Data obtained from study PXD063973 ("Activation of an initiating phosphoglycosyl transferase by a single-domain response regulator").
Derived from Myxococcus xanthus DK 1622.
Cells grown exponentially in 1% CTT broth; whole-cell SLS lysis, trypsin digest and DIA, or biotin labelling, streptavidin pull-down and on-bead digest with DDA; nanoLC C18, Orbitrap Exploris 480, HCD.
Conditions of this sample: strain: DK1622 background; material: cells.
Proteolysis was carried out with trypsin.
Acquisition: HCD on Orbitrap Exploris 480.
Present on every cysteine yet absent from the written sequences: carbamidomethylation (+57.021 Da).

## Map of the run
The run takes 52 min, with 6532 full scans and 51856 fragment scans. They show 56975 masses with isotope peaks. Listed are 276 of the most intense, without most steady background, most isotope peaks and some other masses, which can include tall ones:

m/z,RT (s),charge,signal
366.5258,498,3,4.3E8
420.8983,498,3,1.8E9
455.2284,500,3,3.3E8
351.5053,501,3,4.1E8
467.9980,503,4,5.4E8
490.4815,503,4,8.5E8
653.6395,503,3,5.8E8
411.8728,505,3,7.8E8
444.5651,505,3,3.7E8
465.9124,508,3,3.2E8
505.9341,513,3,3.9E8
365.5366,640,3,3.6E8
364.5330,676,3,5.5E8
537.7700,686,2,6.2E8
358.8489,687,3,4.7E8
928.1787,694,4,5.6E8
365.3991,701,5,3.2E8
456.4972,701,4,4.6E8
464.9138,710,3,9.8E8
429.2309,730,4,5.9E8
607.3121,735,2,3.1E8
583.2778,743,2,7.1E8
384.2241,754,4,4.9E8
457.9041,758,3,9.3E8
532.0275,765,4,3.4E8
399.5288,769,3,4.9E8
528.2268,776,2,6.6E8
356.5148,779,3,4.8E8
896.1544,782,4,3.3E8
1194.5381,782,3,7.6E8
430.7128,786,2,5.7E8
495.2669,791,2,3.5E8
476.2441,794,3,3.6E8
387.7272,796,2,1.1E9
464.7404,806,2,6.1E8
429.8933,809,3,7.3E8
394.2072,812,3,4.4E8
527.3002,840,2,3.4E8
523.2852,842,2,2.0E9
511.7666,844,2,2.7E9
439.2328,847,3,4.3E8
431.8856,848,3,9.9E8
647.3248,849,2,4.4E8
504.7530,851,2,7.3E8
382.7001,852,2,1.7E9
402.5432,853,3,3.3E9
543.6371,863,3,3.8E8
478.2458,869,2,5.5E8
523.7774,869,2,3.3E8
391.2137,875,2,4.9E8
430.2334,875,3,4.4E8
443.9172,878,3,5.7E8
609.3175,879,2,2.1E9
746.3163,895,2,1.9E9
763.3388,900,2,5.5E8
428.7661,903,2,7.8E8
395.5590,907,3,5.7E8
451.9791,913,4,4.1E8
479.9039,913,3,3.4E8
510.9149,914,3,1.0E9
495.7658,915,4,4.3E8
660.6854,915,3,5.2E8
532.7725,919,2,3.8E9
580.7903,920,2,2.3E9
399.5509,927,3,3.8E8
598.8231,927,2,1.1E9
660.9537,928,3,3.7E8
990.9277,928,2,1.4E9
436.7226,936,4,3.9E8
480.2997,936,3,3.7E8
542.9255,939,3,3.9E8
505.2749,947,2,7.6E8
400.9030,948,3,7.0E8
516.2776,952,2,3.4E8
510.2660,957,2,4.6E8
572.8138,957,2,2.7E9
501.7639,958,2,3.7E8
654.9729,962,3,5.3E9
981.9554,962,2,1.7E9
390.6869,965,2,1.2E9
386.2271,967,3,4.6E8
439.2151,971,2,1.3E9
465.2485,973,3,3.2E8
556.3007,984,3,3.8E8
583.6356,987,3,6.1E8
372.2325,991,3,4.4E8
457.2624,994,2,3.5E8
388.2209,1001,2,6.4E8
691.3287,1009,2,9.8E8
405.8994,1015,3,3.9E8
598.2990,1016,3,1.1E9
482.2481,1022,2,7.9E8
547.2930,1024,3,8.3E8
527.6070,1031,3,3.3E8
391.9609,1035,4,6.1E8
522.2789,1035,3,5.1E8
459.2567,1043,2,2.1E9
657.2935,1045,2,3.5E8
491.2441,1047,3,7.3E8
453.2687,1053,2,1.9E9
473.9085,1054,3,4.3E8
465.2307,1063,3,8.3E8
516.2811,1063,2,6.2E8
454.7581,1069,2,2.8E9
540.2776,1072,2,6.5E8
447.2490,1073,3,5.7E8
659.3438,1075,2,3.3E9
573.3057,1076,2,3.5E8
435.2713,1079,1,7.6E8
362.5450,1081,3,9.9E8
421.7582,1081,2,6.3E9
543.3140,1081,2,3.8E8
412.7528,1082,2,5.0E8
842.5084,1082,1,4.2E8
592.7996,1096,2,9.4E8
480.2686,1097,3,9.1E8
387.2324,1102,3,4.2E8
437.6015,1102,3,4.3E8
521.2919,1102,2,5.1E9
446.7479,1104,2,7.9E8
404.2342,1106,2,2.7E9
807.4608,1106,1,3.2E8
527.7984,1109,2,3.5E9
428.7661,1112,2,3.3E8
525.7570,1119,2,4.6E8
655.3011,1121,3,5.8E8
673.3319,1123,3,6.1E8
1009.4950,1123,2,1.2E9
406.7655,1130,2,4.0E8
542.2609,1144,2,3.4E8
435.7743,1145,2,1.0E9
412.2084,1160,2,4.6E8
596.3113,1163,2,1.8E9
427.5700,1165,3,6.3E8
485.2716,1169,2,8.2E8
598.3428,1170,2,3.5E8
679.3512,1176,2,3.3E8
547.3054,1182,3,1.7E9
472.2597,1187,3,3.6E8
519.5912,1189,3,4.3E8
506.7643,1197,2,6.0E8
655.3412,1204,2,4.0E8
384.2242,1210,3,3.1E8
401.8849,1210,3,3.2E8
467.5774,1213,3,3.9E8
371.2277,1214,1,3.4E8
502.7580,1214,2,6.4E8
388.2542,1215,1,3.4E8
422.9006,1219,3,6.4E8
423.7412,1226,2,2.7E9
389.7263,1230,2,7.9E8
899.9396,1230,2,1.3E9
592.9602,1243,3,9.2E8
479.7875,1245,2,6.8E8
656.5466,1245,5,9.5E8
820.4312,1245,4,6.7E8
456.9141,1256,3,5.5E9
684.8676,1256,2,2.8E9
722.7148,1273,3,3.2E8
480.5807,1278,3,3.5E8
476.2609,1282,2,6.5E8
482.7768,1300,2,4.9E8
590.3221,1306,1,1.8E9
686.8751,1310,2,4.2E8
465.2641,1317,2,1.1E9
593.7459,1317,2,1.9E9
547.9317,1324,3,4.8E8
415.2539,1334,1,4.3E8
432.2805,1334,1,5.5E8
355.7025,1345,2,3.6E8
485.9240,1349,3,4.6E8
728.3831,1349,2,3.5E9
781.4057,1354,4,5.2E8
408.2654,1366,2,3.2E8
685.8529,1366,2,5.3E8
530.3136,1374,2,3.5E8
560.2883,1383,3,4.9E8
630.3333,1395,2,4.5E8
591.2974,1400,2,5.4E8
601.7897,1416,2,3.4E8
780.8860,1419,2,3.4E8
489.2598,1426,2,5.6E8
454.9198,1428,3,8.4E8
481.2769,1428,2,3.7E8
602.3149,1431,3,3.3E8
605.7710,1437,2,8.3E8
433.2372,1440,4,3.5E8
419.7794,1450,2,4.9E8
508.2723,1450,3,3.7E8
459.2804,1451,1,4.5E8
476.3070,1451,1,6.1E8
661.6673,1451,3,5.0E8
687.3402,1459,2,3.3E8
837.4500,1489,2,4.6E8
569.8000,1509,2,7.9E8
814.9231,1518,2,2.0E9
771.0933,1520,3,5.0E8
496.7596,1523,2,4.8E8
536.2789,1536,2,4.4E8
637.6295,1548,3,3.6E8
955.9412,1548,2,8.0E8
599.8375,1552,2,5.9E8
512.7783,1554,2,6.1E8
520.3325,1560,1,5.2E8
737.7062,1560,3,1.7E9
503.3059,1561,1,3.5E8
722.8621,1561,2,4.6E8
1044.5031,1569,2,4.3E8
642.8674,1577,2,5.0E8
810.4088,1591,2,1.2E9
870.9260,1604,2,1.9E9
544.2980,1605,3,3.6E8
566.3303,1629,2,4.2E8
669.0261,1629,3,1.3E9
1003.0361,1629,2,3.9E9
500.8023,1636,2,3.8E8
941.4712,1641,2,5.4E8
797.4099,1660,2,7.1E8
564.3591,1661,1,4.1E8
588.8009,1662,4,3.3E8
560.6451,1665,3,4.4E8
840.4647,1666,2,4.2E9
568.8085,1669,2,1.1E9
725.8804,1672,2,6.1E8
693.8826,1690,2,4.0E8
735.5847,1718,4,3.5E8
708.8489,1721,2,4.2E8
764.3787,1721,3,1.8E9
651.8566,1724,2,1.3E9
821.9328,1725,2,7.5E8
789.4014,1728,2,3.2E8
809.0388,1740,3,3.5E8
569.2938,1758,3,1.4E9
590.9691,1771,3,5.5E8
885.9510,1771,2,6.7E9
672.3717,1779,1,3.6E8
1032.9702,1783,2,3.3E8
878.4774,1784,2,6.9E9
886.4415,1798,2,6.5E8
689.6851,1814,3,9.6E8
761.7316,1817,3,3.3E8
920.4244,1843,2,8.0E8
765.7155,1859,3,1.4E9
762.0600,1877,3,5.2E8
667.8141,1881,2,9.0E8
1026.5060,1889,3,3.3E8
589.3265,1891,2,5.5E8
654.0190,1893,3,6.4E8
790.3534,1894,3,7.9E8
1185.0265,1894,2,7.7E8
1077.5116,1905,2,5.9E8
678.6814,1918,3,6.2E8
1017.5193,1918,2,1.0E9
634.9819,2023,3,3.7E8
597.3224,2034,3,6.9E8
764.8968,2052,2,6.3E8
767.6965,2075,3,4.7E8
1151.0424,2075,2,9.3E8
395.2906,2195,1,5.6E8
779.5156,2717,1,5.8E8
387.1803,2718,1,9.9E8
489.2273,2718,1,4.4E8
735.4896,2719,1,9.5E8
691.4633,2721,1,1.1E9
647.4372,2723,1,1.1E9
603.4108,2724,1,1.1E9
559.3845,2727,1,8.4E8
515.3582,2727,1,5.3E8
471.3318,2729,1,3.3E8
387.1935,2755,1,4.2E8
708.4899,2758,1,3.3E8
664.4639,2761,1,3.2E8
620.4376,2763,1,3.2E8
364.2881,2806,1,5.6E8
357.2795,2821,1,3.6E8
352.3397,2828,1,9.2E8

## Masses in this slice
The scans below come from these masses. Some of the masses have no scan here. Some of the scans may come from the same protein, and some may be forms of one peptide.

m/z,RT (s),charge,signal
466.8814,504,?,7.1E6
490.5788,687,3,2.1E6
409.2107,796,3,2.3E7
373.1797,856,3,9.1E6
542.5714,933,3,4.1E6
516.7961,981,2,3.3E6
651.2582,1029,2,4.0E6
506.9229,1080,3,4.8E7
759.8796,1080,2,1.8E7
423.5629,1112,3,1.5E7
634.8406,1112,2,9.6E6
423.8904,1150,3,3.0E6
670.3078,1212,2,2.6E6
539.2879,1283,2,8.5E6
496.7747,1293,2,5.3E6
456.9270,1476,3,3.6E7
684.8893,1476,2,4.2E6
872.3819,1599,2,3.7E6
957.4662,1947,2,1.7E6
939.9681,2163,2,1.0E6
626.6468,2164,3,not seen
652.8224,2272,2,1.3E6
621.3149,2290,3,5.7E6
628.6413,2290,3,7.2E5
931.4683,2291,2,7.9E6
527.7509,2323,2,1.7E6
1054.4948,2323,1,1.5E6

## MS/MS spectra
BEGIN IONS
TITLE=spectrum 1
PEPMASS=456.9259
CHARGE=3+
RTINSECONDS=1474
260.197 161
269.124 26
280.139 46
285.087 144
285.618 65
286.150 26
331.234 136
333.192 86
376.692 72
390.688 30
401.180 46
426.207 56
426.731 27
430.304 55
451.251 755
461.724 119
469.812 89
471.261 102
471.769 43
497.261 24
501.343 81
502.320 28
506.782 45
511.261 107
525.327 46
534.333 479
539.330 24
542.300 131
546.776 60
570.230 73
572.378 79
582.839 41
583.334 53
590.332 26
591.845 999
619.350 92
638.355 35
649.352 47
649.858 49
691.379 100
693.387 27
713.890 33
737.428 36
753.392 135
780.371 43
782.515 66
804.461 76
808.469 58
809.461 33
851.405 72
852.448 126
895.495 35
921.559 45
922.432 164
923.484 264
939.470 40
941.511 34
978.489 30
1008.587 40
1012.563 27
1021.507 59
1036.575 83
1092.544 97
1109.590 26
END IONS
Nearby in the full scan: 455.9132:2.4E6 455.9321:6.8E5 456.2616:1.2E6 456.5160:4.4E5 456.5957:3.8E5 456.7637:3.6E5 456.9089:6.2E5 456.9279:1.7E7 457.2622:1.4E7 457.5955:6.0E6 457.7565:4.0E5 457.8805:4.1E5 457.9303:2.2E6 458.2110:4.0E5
Identified fragments: 260.197: y2 +LK, 331.234: y3 +A, 430.304: y4 +V, 501.343: y5 +A, 572.378: y6 +A, 782.515: y8 +PL, 469.812: y9²⁺ +R, 534.333: y10²⁺ +E, 591.845: y11²⁺ +D, 939.470: b8, 525.327: y10-H2O²⁺, 582.839: y11-H2O²⁺, 583.334: y11-NH3²⁺, 570.230: b4-NH3, 285.618: b4-NH3²⁺, 780.371: b6-NH3, 390.688: b6-NH3²⁺, 851.405: b7-NH3, 426.207: b7-NH3²⁺, 461.724: b8-NH3²⁺, 1021.507: b9-NH3, 511.261: b9-NH3²⁺, 1092.544: b10-NH3, 546.776: b10-NH3²⁺, 451.251: parent-NH3³⁺, 286.150: int. ER, 401.180: int. DER
Candidate: WDERPLAAVALK [near certain, 99%]
Source protein: Medium-chain fatty acid--CoA ligase (alkK, Q1CYM5)
Likely interfering peptide: ADVAAHITGTVWK, charge 3, m/z 456.91; its peaks: 333.192: y2, 590.332: y5, 691.379: y6, 804.461: y7, 1012.563: y9

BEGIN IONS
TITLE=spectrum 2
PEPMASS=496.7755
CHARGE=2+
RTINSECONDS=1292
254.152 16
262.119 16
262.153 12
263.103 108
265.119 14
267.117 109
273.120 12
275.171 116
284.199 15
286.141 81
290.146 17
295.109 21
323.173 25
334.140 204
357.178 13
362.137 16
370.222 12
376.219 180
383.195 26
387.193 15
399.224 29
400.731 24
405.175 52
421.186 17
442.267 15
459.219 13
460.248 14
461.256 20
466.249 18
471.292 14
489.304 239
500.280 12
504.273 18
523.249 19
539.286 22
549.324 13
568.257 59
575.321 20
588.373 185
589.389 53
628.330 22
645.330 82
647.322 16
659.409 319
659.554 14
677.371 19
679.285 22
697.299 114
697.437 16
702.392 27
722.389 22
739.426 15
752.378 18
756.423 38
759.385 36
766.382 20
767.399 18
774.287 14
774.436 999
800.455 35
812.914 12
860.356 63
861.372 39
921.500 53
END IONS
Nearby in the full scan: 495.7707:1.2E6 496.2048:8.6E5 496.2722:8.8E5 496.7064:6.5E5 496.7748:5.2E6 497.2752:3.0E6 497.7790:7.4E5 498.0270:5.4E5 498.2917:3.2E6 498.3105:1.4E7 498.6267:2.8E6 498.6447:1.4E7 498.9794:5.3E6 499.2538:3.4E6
Identified fragments: 275.171: y3 +GAK, 376.219: y4 +T, 489.304: y5 +L, 588.373: y6 +V, 659.409: y7 +A, 774.436: y8 +D, 921.500: y9 +F, 461.256: y9²⁺, 334.140: b3 +AFD, 405.175: b4 +A, 471.292: y5-H2O, 756.423: y8-H2O, 263.103: int. FD, 284.199: int. AVL, 286.141: int. DAV, 399.224: int. DAVL
Candidate: AFDAVLTGAK [near certain, 99%]
Source protein: Medium-chain fatty acid--CoA ligase (alkK, Q1CYM5)

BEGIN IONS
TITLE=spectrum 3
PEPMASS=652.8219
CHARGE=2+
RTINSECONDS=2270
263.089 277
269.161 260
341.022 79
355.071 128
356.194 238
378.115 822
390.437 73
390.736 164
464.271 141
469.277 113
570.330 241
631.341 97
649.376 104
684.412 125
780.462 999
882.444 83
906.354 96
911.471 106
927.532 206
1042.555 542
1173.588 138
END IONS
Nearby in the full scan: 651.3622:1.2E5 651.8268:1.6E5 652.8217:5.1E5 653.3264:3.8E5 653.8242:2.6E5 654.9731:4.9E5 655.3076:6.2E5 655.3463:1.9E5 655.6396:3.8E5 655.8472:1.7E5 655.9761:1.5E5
Identified fragments: 269.161: y2 +HL, 356.194: y3 +S, 469.277: y4 +L, 570.330: y5 +T, 780.462: y7 +PL, 390.736: y7²⁺, 927.532: y8 +F, 464.271: y8²⁺, 1042.555: y9 +D, 1173.588: y10 +M, 263.089: b2 +MM, 378.115: b3 +D
Candidate: MMDFPLTLSHL [near certain, 99%]
Source protein: Medium-chain fatty acid--CoA ligase (alkK, Q1CYM5)

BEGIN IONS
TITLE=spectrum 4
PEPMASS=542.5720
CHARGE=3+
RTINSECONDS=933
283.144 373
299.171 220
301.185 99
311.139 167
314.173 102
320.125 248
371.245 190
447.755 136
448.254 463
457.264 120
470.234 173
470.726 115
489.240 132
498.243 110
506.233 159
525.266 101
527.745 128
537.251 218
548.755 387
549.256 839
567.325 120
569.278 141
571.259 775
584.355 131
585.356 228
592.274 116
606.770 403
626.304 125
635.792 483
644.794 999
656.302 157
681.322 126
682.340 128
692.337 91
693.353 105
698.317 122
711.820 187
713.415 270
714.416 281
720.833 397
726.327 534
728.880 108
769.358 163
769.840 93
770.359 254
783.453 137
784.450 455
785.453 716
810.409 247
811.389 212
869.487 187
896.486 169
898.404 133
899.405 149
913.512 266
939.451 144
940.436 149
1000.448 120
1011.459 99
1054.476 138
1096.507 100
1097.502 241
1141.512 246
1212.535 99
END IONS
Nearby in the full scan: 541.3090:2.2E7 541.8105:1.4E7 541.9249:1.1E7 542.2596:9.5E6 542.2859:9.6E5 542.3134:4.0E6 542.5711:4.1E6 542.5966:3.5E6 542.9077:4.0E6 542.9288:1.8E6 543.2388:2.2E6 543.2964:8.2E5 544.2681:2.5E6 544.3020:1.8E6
Identified fragments: 567.325: y4, 810.409: y7 +GAD, 939.451: y8 +E, 470.234: y8²⁺, 1054.476: y9 +D, 527.745: y9²⁺, 1141.512: y10 +S, 571.259: y10²⁺, 644.794: y11²⁺ +F, 726.327: y12²⁺ +Y, 769.840: y13²⁺ +S, 635.792: y11-H2O²⁺, 320.125: b3-H2O, 506.233: int. ADRY
Candidate: SSYFSDEGADRYTK [near certain, 99%]
Source protein: Medium-chain fatty acid--CoA ligase (alkK, Q1CYM5)

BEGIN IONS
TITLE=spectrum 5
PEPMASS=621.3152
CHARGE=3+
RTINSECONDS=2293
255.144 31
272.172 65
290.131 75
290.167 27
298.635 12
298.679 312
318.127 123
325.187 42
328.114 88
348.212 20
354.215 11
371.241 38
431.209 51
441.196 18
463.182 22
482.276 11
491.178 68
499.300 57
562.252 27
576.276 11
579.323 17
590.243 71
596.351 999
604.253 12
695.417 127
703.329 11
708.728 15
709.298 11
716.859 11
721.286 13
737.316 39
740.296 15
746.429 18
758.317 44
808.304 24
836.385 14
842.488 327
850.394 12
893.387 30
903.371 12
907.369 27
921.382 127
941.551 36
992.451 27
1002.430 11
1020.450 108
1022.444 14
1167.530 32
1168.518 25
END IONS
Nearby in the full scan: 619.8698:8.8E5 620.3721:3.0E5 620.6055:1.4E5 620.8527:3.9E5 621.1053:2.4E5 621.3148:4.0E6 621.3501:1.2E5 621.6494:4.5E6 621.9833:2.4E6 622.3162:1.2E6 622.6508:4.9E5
Identified fragments: 272.172: y2 +PR, 371.241: y3 +V, 499.300: y4 +Q, 596.351: y5 +P, 298.679: y5²⁺, 695.417: y6 +V, 348.212: y6²⁺, 842.488: y7 +F, 941.551: y8 +V, 318.127: b2 +MW, 431.209: b3 +L, 758.317: b6 +PDD, 921.382: b7 +Y, 1020.450: b8 +V, 1167.530: b9 +F, 255.144: y2-NH3, 354.215: y3-NH3, 482.276: y4-NH3, 579.323: y5-NH3, 290.167: y5-NH3²⁺, 903.371: b7-H2O, 1002.430: b8-H2O, 290.131: a2, 893.387: a7, 992.451: a8, 325.187: int. VPQ, 328.114: int. PDD, 441.196: int. LPDD, 491.178: int. PDDY, 590.243: int. PDDYV, 737.316: int. PDDYVF
Candidate: MWLPDDYVFVPQVPR [near certain, 99%]
Source protein: Medium-chain fatty acid--CoA ligase (alkK, Q1CYM5)

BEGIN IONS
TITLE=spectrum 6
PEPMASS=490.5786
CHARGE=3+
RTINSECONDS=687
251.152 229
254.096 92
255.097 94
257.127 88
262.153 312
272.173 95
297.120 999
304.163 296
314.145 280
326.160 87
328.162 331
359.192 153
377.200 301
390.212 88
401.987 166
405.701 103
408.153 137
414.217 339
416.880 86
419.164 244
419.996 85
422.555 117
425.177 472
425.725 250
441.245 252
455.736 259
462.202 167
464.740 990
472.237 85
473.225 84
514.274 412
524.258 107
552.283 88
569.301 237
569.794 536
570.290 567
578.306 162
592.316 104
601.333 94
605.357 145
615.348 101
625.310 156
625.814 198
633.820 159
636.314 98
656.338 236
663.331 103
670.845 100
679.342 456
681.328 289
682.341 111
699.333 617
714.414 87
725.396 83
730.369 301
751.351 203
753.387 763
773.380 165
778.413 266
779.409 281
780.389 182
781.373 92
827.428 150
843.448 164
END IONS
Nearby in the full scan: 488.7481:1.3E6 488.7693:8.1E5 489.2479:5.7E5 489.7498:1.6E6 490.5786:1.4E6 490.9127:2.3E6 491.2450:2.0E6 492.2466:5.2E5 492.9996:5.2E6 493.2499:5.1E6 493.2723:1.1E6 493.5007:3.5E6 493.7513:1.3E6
Identified fragments: 328.162: y3 +TAH, 441.245: y4 +L, 570.290: y5 +E, 699.333: y6 +E, 827.428: y7 +K, 414.217: y7²⁺, 464.740: y8²⁺ +T, 514.274: y9²⁺ +V, 578.306: y10²⁺ +Q, 670.845: y12²⁺ +GQ, 552.283: y5-H2O, 681.328: y6-H2O, 405.701: y7-NH3²⁺, 455.736: y8-H2O²⁺, 569.301: y10-H2O²⁺, 569.794: y10-NH3²⁺, 633.820: y11-NH3²⁺, 297.120: b3-H2O, 425.177: b4-H2O, 753.387: b7-H2O, 377.200: b7-H2O²⁺, 257.127: int. QQ, 314.145: int. GQQ, 359.192: int. TKE, 473.225: int. EELT
Candidate: EGQQVTKEELTAH [near certain, 99%]
Source protein: Medium-chain fatty acid--CoA ligase (alkK, Q1CYM5)

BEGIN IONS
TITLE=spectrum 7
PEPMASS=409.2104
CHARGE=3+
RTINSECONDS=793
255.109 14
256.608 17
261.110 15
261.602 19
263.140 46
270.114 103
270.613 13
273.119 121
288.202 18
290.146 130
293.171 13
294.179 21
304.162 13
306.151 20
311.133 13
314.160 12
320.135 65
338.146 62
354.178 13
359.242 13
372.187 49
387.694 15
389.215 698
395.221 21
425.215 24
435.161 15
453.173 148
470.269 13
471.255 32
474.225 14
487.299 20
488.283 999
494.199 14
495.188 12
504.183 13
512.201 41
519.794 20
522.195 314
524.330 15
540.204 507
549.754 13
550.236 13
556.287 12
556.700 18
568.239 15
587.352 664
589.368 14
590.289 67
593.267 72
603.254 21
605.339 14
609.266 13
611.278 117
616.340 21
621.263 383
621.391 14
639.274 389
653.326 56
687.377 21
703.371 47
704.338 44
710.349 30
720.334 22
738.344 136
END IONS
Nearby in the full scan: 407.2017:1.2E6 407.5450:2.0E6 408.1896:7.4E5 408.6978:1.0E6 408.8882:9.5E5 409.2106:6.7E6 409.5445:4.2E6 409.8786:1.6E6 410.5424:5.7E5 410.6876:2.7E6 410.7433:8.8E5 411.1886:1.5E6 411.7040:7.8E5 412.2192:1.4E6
Identified fragments: 290.146: y2 +DR, 389.215: y3 +V, 488.283: y4 +V, 587.352: y5 +V, 294.179: y5²⁺, 338.146: b3 +HAE, 453.173: b4 +D, 540.204: b5 +S, 639.274: b6 +V, 738.344: b7 +V, 273.119: y2-NH3, 372.187: y3-NH3, 470.269: y4-H2O, 471.255: y4-NH3, 435.161: b4-H2O, 522.195: b5-H2O, 261.602: b5-H2O²⁺, 621.263: b6-H2O, 311.133: b6-H2O²⁺, 720.334: b7-H2O, 611.278: a6, 710.349: a7
Candidate: HAEDSVVVVDR [near certain, 99%]
Source protein: Medium-chain fatty acid--CoA ligase (alkK, Q1CYM5)

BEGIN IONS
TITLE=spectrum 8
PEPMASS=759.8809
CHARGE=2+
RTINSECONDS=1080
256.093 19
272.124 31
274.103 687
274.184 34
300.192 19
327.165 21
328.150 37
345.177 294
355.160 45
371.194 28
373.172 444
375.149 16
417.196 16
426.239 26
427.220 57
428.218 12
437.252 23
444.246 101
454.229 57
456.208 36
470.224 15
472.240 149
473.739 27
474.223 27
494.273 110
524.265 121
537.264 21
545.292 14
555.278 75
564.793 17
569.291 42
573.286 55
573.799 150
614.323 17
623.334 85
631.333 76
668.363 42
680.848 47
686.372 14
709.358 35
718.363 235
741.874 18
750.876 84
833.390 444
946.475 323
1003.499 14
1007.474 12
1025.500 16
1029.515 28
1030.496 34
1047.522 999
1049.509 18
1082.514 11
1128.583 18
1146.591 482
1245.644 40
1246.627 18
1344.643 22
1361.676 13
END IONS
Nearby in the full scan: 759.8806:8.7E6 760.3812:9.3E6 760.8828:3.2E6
Identified fragments: 437.252: y3 +YVR, 494.273: y4 +G, 631.333: y5 +H, 718.363: y6 +S, 833.390: y7 +D, 417.196: y7²⁺, 946.475: y8 +I, 473.739: y8²⁺, 1047.522: y9 +T, 524.265: y9²⁺, 1146.591: y10 +V, 573.799: y10²⁺, 623.334: y11²⁺ +V, 680.848: y12²⁺ +D, 709.358: y13²⁺ +G, 274.103: b3 +TGD, 373.172: b4 +V, 472.240: b5 +V, 573.286: b6 +T, 686.372: b7 +I, 1082.514: b11, 1344.643: b13 +YV, 1029.515: y9-H2O, 1030.496: y9-NH3, 1128.583: y10-H2O, 564.793: y10-H2O²⁺, 614.323: y11-H2O²⁺, 256.093: b3-H2O, 355.160: b4-H2O, 454.229: b5-H2O, 555.278: b6-H2O, 668.363: b7-H2O, 1007.474: b10-H2O, 345.177: a4, 444.246: a5, 545.292: a6, 750.876: parent-H2O²⁺, 272.124: int. GDV, 300.192: int. VVT, 371.194: int. GDVV
Candidate: TGDVVTIDSHGYVR [near certain, 99%]
Source protein: Medium-chain fatty acid--CoA ligase (alkK, Q1CYM5)

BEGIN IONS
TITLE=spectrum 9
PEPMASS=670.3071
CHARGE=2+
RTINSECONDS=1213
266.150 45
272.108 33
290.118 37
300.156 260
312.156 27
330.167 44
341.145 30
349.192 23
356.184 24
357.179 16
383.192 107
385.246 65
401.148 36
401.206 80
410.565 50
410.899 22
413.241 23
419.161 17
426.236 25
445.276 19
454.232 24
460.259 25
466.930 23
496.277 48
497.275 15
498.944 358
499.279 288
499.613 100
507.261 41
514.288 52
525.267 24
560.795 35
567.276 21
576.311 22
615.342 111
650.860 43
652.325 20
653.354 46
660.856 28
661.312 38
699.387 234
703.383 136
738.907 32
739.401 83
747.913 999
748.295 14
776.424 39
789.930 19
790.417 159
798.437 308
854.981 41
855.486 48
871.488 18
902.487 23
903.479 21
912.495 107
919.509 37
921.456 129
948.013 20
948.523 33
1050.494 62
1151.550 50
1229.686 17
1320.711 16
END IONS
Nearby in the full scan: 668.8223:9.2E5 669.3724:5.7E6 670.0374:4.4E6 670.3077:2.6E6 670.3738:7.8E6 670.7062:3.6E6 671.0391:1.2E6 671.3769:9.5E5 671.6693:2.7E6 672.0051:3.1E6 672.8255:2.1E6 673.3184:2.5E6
Identified fragments: 349.192: y3 +MAK, 507.261: y5 +GT, 703.383: y7 +PV, 790.417: y8 +S, 921.456: y9 +M, 1050.494: y10 +E, 1151.550: y11 +T, 290.118: b3 +GMT, 419.161: b4 +E, 567.276: y11-H2O²⁺, 272.108: b3-H2O, 401.148: b4-H2O
Candidate: GMTEMSPVGTMAK [near certain, 99%]
Source protein: Medium-chain fatty acid--CoA ligase (alkK, Q1CYM5)

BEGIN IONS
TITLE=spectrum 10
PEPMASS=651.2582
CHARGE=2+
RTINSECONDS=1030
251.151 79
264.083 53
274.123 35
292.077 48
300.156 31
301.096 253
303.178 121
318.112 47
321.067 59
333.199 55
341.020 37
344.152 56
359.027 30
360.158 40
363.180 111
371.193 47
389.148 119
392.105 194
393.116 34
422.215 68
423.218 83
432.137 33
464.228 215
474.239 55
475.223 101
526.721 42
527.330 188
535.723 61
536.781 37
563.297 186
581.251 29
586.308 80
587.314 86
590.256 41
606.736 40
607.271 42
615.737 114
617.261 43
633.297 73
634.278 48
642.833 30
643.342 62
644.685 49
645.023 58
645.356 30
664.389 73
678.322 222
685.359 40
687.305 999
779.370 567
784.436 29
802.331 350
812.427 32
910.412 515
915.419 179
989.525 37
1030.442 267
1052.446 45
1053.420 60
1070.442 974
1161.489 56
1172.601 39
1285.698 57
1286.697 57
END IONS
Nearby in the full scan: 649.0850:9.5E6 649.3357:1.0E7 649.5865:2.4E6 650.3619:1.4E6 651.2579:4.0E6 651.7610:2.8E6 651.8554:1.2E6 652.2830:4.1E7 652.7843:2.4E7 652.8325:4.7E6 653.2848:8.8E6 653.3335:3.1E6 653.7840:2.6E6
Identified fragments: 363.180: y3 +GMR, 464.228: y4 +T, 563.297: y5 +V, 678.322: y6 +D, 779.370: y7 +T, 910.412: y8 +M, 1070.442: y9 +C, 535.723: y9²⁺, 615.737: y10²⁺ +C, 392.105: b3 +ACC, 1053.420: y9-NH3, 526.721: y9-H2O²⁺, 606.736: y10-H2O²⁺, 264.083: int. CM-CO, 292.077: int. CM, 321.067: int. CC
Candidate: ACCMTDVTGMR [near certain, 99%]
Source protein: Medium-chain fatty acid--CoA ligase (alkK, Q1CYM5)

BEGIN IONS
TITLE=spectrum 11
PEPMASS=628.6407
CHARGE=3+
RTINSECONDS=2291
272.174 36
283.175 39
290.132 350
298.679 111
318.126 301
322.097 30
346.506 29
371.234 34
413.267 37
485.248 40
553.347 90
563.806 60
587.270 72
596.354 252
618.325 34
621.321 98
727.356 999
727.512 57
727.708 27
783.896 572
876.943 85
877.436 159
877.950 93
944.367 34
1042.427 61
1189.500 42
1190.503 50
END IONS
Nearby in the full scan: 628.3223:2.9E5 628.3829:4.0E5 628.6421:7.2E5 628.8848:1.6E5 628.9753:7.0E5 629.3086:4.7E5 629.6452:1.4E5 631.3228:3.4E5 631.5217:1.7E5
Against scan 5, this peptide measures about 21.98 Da heavier. Recurring here: that scan's b2, y2, y3, y5 and y5²⁺. Moved by the same mass: that scan's b8 to 1042.427, b9 to 1189.500.
Identified fragments: 272.174: y2 +PR, 371.234: y3 +V, 596.354: y5 +PQ, 298.679: y5²⁺, 621.321: y10²⁺, 727.356: y12²⁺ +PD, 783.896: y13²⁺ +L, 876.943: y14²⁺ +W, 318.126: b2 +MW, 1042.427: b8, 1189.500: b9 +F, 290.132: a2, 1190.503: b9 iso1
Candidate: MWLPDDYVFVPQVPR plus a sodium ion in place of a proton (+21.982 Da), site not determined [very likely, 90%]
Source protein: Medium-chain fatty acid--CoA ligase (alkK, Q1CYM5)

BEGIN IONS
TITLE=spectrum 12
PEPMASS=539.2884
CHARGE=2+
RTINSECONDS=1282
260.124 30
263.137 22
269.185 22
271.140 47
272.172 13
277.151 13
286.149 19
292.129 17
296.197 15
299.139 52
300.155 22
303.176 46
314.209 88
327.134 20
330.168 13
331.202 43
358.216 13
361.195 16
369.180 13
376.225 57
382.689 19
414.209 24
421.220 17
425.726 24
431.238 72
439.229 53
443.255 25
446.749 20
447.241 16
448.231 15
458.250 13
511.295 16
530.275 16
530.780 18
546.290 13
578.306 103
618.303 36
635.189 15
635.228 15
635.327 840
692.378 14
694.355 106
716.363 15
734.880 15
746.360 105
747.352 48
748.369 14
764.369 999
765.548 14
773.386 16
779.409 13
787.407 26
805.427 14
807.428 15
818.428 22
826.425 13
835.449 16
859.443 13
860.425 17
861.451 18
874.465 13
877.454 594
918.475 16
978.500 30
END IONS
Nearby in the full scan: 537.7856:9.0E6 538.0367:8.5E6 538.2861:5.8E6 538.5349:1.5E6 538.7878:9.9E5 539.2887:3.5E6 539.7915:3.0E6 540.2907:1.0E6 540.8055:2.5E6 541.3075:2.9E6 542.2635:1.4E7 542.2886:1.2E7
Identified fragments: 303.176: y2 +QR, 431.238: y3 +Q, 578.306: y4 +F, 635.327: y5 +G, 764.369: y6 +E, 382.689: y6²⁺, 877.454: y7 +I, 439.229: y7²⁺, 314.209: b3 +SLI, 443.255: b4 +E, 286.149: y2-NH3, 414.209: y3-NH3, 618.303: y5-NH3, 746.360: y6-H2O, 747.352: y6-NH3, 859.443: y7-H2O, 860.425: y7-NH3, 296.197: b3-H2O, 530.780: parent-NH3²⁺, 300.155: int. IEG
Candidate: SLIEGFQQR [near certain, 99%]
Source protein: Medium-chain fatty acid--CoA ligase (alkK, Q1CYM5)

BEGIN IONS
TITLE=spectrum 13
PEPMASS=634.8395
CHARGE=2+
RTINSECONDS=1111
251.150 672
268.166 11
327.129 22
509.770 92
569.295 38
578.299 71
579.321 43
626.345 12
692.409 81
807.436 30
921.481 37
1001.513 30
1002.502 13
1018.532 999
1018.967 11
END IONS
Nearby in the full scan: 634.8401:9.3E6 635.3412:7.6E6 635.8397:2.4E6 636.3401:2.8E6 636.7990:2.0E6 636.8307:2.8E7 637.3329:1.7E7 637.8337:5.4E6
Identified fragments: 579.321: y5, 692.409: y6 +L, 807.436: y7 +D, 921.481: y8 +N, 1018.532: y9 +P, 509.770: y9²⁺, 578.299: y10²⁺ +H, 251.150: b2 +LH, 1001.513: y9-NH3, 569.295: y10-H2O²⁺, 327.129: int. PND
Candidate: LHPNDLGYIAR [near certain, 99%]
Source protein: Medium-chain fatty acid--CoA ligase (alkK, Q1CYM5)

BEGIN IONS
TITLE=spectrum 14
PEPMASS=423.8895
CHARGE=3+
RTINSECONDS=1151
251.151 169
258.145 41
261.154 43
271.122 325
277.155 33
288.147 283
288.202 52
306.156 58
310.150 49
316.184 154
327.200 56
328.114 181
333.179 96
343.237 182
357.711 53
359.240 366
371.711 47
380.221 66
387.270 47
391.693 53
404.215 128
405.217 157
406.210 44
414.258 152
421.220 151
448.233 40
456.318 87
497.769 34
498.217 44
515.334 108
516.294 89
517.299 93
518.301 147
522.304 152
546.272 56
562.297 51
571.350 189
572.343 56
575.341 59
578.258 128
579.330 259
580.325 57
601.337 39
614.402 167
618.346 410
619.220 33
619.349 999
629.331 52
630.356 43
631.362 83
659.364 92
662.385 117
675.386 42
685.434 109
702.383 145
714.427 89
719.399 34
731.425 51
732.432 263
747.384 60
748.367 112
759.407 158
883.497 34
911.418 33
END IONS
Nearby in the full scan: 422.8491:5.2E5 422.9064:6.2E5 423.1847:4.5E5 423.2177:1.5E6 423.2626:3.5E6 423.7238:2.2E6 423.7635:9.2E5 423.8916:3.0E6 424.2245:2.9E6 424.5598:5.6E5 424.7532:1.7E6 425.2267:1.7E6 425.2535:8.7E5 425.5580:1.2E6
Identified fragments: 359.240: y3 +IAR, 522.304: y4 +Y, 579.330: y5 +G, 404.215: y7²⁺ +DL, 251.151: b2 +LH, 578.258: b5 +PN(deam)D, 748.367: b7 +LG, 911.418: b8 +Y, 562.297: y5-NH3, 675.386: y6-NH3
Candidate: LHPN(deam)DLGYIAR [very likely, 95%]
Source protein: Medium-chain fatty acid--CoA ligase (alkK, Q1CYM5)

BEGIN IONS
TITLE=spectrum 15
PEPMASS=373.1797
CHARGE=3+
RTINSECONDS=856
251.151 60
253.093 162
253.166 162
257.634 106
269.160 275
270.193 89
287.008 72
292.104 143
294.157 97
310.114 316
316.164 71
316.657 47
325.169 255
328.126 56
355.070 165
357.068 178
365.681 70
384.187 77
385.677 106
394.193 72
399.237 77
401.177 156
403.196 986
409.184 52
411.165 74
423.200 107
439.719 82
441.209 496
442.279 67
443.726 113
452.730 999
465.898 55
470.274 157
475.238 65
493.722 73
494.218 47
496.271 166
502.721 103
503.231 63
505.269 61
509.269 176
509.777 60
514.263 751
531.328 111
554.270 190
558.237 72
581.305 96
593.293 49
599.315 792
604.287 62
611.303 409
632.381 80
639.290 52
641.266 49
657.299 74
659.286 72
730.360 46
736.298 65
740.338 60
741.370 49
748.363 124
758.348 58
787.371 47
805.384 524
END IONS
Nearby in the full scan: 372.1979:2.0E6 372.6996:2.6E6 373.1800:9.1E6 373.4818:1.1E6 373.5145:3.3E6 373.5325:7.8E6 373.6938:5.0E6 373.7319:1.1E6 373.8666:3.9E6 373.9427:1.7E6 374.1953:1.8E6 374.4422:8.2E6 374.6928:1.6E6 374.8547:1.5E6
Identified fragments: 269.160: y2 +HL, 384.187: y3 +D, 441.209: y4 +G, 502.721: y8²⁺, 270.193: b2 +LR, 399.237: b3 +E, 514.263: b4 +D, 257.634: b4²⁺, 493.722: b8²⁺, 251.151: y2-H2O, 423.200: y4-H2O, 494.218: y8-NH3²⁺, 253.166: b2-NH3, 310.114: int. GDH, 401.177: int. RED
Candidate: LREDYGDHL [near certain, 99%]
Source protein: Medium-chain fatty acid--CoA ligase (alkK, Q1CYM5)

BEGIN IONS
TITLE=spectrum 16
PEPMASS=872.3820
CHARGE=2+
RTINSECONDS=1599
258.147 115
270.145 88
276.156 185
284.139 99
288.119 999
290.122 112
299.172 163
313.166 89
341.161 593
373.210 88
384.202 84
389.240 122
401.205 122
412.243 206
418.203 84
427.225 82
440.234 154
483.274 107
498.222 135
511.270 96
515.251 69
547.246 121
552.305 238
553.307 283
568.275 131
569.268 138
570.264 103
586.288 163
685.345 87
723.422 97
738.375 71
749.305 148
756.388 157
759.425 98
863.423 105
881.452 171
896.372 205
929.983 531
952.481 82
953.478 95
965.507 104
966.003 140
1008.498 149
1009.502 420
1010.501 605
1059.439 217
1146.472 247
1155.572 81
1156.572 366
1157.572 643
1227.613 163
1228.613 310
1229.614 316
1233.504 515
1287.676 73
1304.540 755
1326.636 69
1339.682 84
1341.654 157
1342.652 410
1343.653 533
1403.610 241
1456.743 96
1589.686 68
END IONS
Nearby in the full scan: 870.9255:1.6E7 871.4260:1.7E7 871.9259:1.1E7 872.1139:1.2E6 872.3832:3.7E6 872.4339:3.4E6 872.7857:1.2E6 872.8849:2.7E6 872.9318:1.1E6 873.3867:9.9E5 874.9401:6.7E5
Identified fragments: 418.203: y4, 547.246: y5 +E, 749.305: y7 +SD, 896.372: y8 +F, 1059.439: y9 +Y, 1146.472: y10 +S, 1233.504: y11 +S, 1304.540: y12 +A, 1403.610: y13 +V, 1589.686: y14 +W, 341.161: b3 +GPW, 440.234: b4 +V, 511.270: b5 +A, 313.166: a3, 483.274: a5, 258.147: int. VAS
Candidate: GPWVASSYFSDEGADR [near certain, 99%]
Source protein: Medium-chain fatty acid--CoA ligase (alkK, Q1CYM5)
Likely interfering peptide: SEALNAFGNDAVYIEK, charge 2, m/z 870.92; its peaks: 276.156: y2, 288.119: b3, 389.240: y3, 401.205: b4, 552.305: y4, 586.288: b6, 1008.498: y9, 1155.572: y10

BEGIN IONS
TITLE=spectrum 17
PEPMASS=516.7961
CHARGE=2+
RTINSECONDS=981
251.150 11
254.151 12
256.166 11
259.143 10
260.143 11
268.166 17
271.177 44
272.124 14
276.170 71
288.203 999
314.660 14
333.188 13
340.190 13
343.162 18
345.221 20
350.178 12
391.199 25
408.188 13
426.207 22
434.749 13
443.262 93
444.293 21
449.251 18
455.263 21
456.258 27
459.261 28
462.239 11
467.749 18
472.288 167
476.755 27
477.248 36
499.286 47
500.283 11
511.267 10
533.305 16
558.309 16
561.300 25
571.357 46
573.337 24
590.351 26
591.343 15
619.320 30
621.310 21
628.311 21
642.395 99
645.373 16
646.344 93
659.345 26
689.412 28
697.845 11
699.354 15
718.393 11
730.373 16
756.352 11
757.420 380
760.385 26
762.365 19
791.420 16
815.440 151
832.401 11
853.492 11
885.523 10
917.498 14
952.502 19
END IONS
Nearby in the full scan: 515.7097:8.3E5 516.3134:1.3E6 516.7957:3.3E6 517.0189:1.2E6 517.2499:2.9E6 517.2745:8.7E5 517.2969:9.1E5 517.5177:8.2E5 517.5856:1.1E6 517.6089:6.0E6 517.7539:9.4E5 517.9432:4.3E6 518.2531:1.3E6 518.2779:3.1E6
Identified fragments: 288.203: y2 +IR, 472.288: y4 +PS, 571.357: y5 +V, 642.395: y6 +A, 757.420: y7 +D, 885.523: y8 +K, 443.262: y8²⁺, 276.170: b2 +FK, 391.199: b3 +D, 462.239: b4 +A, 561.300: b5 +V, 271.177: y2-NH3, 455.263: y4-NH3, 434.749: y8-NH3²⁺, 259.143: b2-NH3, 533.305: a5, 268.166: int. AVP
Candidate: FKDAVPSIR [near certain, 99%]
Source protein: Medium-chain fatty acid--CoA ligase (alkK, Q1CYM5)
Likely interfering peptide: MKPEIHPVYPPSR, charge 3, m/z 517.61; its peaks: 260.143: b2, 456.258: y4, 619.320: y5, 718.393: y6, 815.440: y7, 952.502: y8

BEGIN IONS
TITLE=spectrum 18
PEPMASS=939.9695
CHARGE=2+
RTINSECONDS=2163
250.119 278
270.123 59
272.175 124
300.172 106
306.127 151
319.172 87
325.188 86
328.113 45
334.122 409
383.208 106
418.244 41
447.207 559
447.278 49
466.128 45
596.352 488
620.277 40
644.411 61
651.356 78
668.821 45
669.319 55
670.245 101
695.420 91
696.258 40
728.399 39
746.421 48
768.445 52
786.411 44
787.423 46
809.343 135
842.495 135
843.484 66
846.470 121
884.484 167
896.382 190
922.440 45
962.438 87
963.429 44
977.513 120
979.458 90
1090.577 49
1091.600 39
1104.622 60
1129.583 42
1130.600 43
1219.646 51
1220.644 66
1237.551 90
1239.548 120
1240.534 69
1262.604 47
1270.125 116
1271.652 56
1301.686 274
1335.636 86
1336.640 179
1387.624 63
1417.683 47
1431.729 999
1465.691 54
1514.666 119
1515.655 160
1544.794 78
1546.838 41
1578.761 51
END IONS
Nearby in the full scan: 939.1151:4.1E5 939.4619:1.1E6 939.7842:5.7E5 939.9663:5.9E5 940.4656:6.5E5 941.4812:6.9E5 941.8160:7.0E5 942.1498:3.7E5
Identified fragments: 272.175: y2 +PR, 596.352: y5 +PQV, 695.420: y6 +V, 842.495: y7 +F, 1104.622: y9 +YV, 1219.646: y10 +D, 1431.729: y12 +PD, 334.122: b2 +M(ox)W, 447.207: b3 +L, 270.123: b2-CH4SO, 383.208: b3-CH4SO, 306.127: a2, 300.172: int. WL, 325.188: int. VPQ, 328.113: int. PDD, 1220.644: y10 iso1
Candidate: M(ox)WLPDDYVFVPQVPR picked at isotope +1 [likely, 80%]; alternatively MW(ox)LPDDYVFVPQVPR picked at isotope +1 [long shot, 15%]
Source protein: Medium-chain fatty acid--CoA ligase (alkK, Q1CYM5)

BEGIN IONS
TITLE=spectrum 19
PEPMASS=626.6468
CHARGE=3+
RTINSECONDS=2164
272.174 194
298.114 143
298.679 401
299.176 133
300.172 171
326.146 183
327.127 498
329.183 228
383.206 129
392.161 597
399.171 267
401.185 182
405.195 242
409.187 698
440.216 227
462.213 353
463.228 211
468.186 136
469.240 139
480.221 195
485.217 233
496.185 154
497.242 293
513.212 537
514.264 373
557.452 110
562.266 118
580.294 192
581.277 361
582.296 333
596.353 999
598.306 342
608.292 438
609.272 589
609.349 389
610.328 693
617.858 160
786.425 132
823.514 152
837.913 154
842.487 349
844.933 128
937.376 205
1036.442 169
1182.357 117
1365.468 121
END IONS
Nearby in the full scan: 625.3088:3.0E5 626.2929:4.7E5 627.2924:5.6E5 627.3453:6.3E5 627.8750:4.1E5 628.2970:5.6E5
Compared with scan 5, this peptide measures about 15.99 Da heavier. Shared peaks include that scan's y2, y5, y5²⁺ and y7. Shifted by that mass: that scan's b7 to 937.376, b8 to 1036.442.
Identified fragments: 272.174: y2 +PR, 596.353: y5 +PQV, 298.679: y5²⁺, 842.487: y7 +FV, 610.328: y10²⁺ +DYV, 937.376: b7, 1036.442: b8 +V, 383.206: b3-CH4SO
Candidate: M(ox)WLPDDYVFVPQVPR [very likely, 85%]
Source protein: Medium-chain fatty acid--CoA ligase (alkK, Q1CYM5)

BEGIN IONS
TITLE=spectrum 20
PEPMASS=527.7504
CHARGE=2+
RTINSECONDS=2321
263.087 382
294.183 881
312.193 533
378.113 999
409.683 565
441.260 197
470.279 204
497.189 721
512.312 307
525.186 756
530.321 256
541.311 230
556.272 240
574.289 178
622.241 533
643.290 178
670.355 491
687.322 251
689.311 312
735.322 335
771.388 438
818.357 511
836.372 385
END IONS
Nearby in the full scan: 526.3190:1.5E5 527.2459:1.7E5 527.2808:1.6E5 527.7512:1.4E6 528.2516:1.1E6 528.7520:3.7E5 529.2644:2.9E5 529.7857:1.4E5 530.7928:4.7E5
Relative to scan 3, the neutral mass is about 250.14 Da lighter. Shared peaks include scan 3's b2 and b3. Moved by the same mass: that scan's y7 to 530.321 (y5 here).
Identified fragments: 530.321: y5, 263.087: b2 +MM, 378.113: b3 +D, 525.186: b4 +F, 622.241: b5 +P, 735.322: b6 +L, 836.372: b7 +T, 512.312: y5-H2O, 818.357: b7-H2O, 497.189: a4, 294.183: int. PLT-H2O, 312.193: int. PLT
Candidate: MMDFPLTLS [near certain, 99%]
Source protein: Medium-chain fatty acid--CoA ligase (alkK, Q1CYM5)

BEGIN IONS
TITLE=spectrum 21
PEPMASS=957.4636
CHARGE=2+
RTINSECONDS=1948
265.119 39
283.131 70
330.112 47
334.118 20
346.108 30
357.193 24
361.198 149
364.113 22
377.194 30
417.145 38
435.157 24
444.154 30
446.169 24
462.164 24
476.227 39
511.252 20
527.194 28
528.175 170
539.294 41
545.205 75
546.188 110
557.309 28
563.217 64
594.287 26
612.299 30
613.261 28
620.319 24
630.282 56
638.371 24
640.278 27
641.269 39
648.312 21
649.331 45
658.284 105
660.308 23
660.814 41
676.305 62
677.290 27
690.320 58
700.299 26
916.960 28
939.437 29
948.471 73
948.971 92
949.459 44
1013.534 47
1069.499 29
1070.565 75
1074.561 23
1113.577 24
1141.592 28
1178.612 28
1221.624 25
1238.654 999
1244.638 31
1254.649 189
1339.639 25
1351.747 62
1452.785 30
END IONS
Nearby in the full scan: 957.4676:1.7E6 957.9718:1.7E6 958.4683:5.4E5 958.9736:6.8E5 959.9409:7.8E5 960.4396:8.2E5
Identified fragments: no ion series assigned
Candidate: no peptide assigned
Seems to contain ions of: QAM(ox)DTIPAGPIIVDDWR, charge 2, m/z 957.48; its peaks: 361.198: y2, 462.164: b4, 476.227: y3, 563.217: b5, 690.320: y5, 1070.565: y9, 1238.654: y11, 1452.785: y13

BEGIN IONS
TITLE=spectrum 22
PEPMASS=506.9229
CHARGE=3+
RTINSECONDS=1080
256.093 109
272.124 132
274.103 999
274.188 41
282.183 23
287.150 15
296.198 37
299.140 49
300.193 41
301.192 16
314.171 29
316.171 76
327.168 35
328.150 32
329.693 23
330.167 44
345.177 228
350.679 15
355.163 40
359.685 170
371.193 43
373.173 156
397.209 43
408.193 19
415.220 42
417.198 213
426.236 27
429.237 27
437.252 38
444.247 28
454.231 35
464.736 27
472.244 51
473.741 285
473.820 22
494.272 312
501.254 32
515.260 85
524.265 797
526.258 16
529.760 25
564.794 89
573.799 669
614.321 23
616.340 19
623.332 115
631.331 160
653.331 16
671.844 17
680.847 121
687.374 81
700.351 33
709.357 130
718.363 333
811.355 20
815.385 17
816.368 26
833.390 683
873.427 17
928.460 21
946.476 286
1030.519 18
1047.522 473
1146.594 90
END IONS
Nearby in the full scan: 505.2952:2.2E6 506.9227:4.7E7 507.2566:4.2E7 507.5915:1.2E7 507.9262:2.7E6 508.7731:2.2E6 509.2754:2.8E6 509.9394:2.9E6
The same neutral mass as scan 8, at another charge and at about the same time. Recurring here: that scan's y8²⁺, y9, y9²⁺, y10, y10²⁺, y11²⁺, y12²⁺ and y13²⁺.
Identified fragments: 274.188: y2 +VR, 437.252: y3 +Y, 494.272: y4 +G, 631.331: y5 +H, 316.171: y5²⁺, 718.363: y6 +S, 359.685: y6²⁺, 833.390: y7 +D, 417.198: y7²⁺, 946.476: y8 +I, 473.741: y8²⁺, 1047.522: y9 +T, 524.265: y9²⁺, 1146.594: y10 +V, 573.799: y10²⁺, 623.332: y11²⁺ +V, 680.847: y12²⁺ +D, 709.357: y13²⁺ +G, 274.103: b3 +TGD, 373.173: b4 +V, 472.244: b5 +V, 700.351: y6-H2O, 350.679: y6-H2O²⁺, 815.385: y7-H2O, 816.368: y7-NH3, 408.193: y7-H2O²⁺, 928.460: y8-H2O, 464.736: y8-H2O²⁺, 515.260: y9-H2O²⁺, 564.794: y10-H2O²⁺, 671.844: y12-H2O²⁺, 256.093: b3-H2O, 355.163: b4-H2O, 454.231: b5-H2O, 345.177: a4, 444.247: a5, 272.124: int. GDV, 282.183: int. VVT-H2O, 300.193: int. VVT, 314.171: int. DVV, 330.167: int. TID, 371.193: int. GDVV, 415.220: int. DVVT, 429.237: int. VTID
Candidate: TGDVVTIDSHGYVR [near certain, 99%]
Source protein: Medium-chain fatty acid--CoA ligase (alkK, Q1CYM5)

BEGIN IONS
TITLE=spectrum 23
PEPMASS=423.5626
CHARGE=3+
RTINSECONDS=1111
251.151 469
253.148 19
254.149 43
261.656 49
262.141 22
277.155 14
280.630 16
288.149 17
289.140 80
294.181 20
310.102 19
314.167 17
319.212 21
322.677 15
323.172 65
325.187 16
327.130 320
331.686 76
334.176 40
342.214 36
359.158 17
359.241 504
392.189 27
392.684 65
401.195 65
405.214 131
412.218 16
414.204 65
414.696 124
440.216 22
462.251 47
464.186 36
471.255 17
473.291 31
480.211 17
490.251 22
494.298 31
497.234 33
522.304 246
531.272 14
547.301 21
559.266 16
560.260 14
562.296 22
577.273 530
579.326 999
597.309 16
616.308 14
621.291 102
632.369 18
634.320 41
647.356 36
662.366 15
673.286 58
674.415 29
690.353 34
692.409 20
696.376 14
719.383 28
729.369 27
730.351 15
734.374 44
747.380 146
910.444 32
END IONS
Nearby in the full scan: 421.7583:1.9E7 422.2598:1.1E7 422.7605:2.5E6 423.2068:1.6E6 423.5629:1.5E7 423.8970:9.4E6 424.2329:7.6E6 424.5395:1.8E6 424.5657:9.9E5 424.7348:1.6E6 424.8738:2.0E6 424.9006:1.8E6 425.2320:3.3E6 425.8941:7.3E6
The same neutral mass as scan 13, at another charge and at about the same time. Recurring here: scan 13's b2, y5 and y6.
Identified fragments: 359.241: y3 +IAR, 522.304: y4 +Y, 261.656: y4²⁺, 579.326: y5 +G, 692.409: y6 +L, 251.151: b2 +LH, 462.251: b4 +PN, 577.273: b5 +D, 289.140: b5²⁺, 690.353: b6 +L, 747.380: b7 +G, 910.444: b8 +Y, 342.214: y3-NH3, 562.296: y5-NH3, 559.266: b5-H2O, 280.630: b5-NH3²⁺, 729.369: b7-H2O, 730.351: b7-NH3, 662.366: a6, 719.383: a7, 277.155: int. YI, 327.130: int. PND, 334.176: int. LGY, 405.214: int. GYIA, 440.216: int. PNDL, 464.186: int. HPND, 497.234: int. PNDLG
Candidate: LHPNDLGYIAR [near certain, 99%]
Source protein: Medium-chain fatty acid--CoA ligase (alkK, Q1CYM5)

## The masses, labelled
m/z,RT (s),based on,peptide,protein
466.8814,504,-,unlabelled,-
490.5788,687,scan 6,EGQQVTKEELTAH,alkK
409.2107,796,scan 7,HAEDSVVVVDR,alkK
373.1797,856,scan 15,LREDYGDHL,alkK
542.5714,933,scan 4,SSYFSDEGADRYTK,alkK
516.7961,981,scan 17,FKDAVPSIR,alkK
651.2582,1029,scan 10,ACCMTDVTGMR,alkK
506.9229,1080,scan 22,TGDVVTIDSHGYVR,alkK
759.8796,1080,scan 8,TGDVVTIDSHGYVR,alkK
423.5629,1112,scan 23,LHPNDLGYIAR,alkK
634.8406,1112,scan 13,LHPNDLGYIAR,alkK
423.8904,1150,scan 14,LHPN(deam)DLGYIAR,alkK
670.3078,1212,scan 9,GMTEMSPVGTMAK,alkK
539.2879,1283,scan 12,SLIEGFQQR,alkK
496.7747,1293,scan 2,AFDAVLTGAK,alkK
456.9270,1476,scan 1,WDERPLAAVALK,alkK
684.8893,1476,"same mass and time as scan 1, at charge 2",WDERPLAAVALK,alkK
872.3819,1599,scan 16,GPWVASSYFSDEGADR,alkK
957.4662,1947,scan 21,unlabelled,-
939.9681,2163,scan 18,M(ox)WLPDDYVFVPQVPR picked at isotope +1 (site uncertain),alkK
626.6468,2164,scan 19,M(ox)WLPDDYVFVPQVPR,alkK
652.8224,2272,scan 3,MMDFPLTLSHL,alkK
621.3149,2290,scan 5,MWLPDDYVFVPQVPR,alkK
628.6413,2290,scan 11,MWLPDDYVFVPQVPR + a sodium ion in place of a proton (+21.982 Da) (site open),alkK
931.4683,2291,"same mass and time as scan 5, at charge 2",MWLPDDYVFVPQVPR,alkK
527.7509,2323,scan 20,MMDFPLTLS,alkK
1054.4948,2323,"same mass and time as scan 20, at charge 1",MMDFPLTLS,alkK

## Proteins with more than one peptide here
- Scans 1, 2, 3, 4, 5, 6, 7, 8, 9, 10, 11, 12, 13, 14, 15, 16, 17, 18, 19, 20, 22 and 23: 16 peptides of Medium-chain fatty acid--CoA ligase (alkK, Q1CYM5). These scans cover residues 6-16, 99-120, 129-137, 205-215, 235-244, 308-316, 326-338, 391-409, 415-428, 472-496, 504-518 and 529-537 of its 547 residues.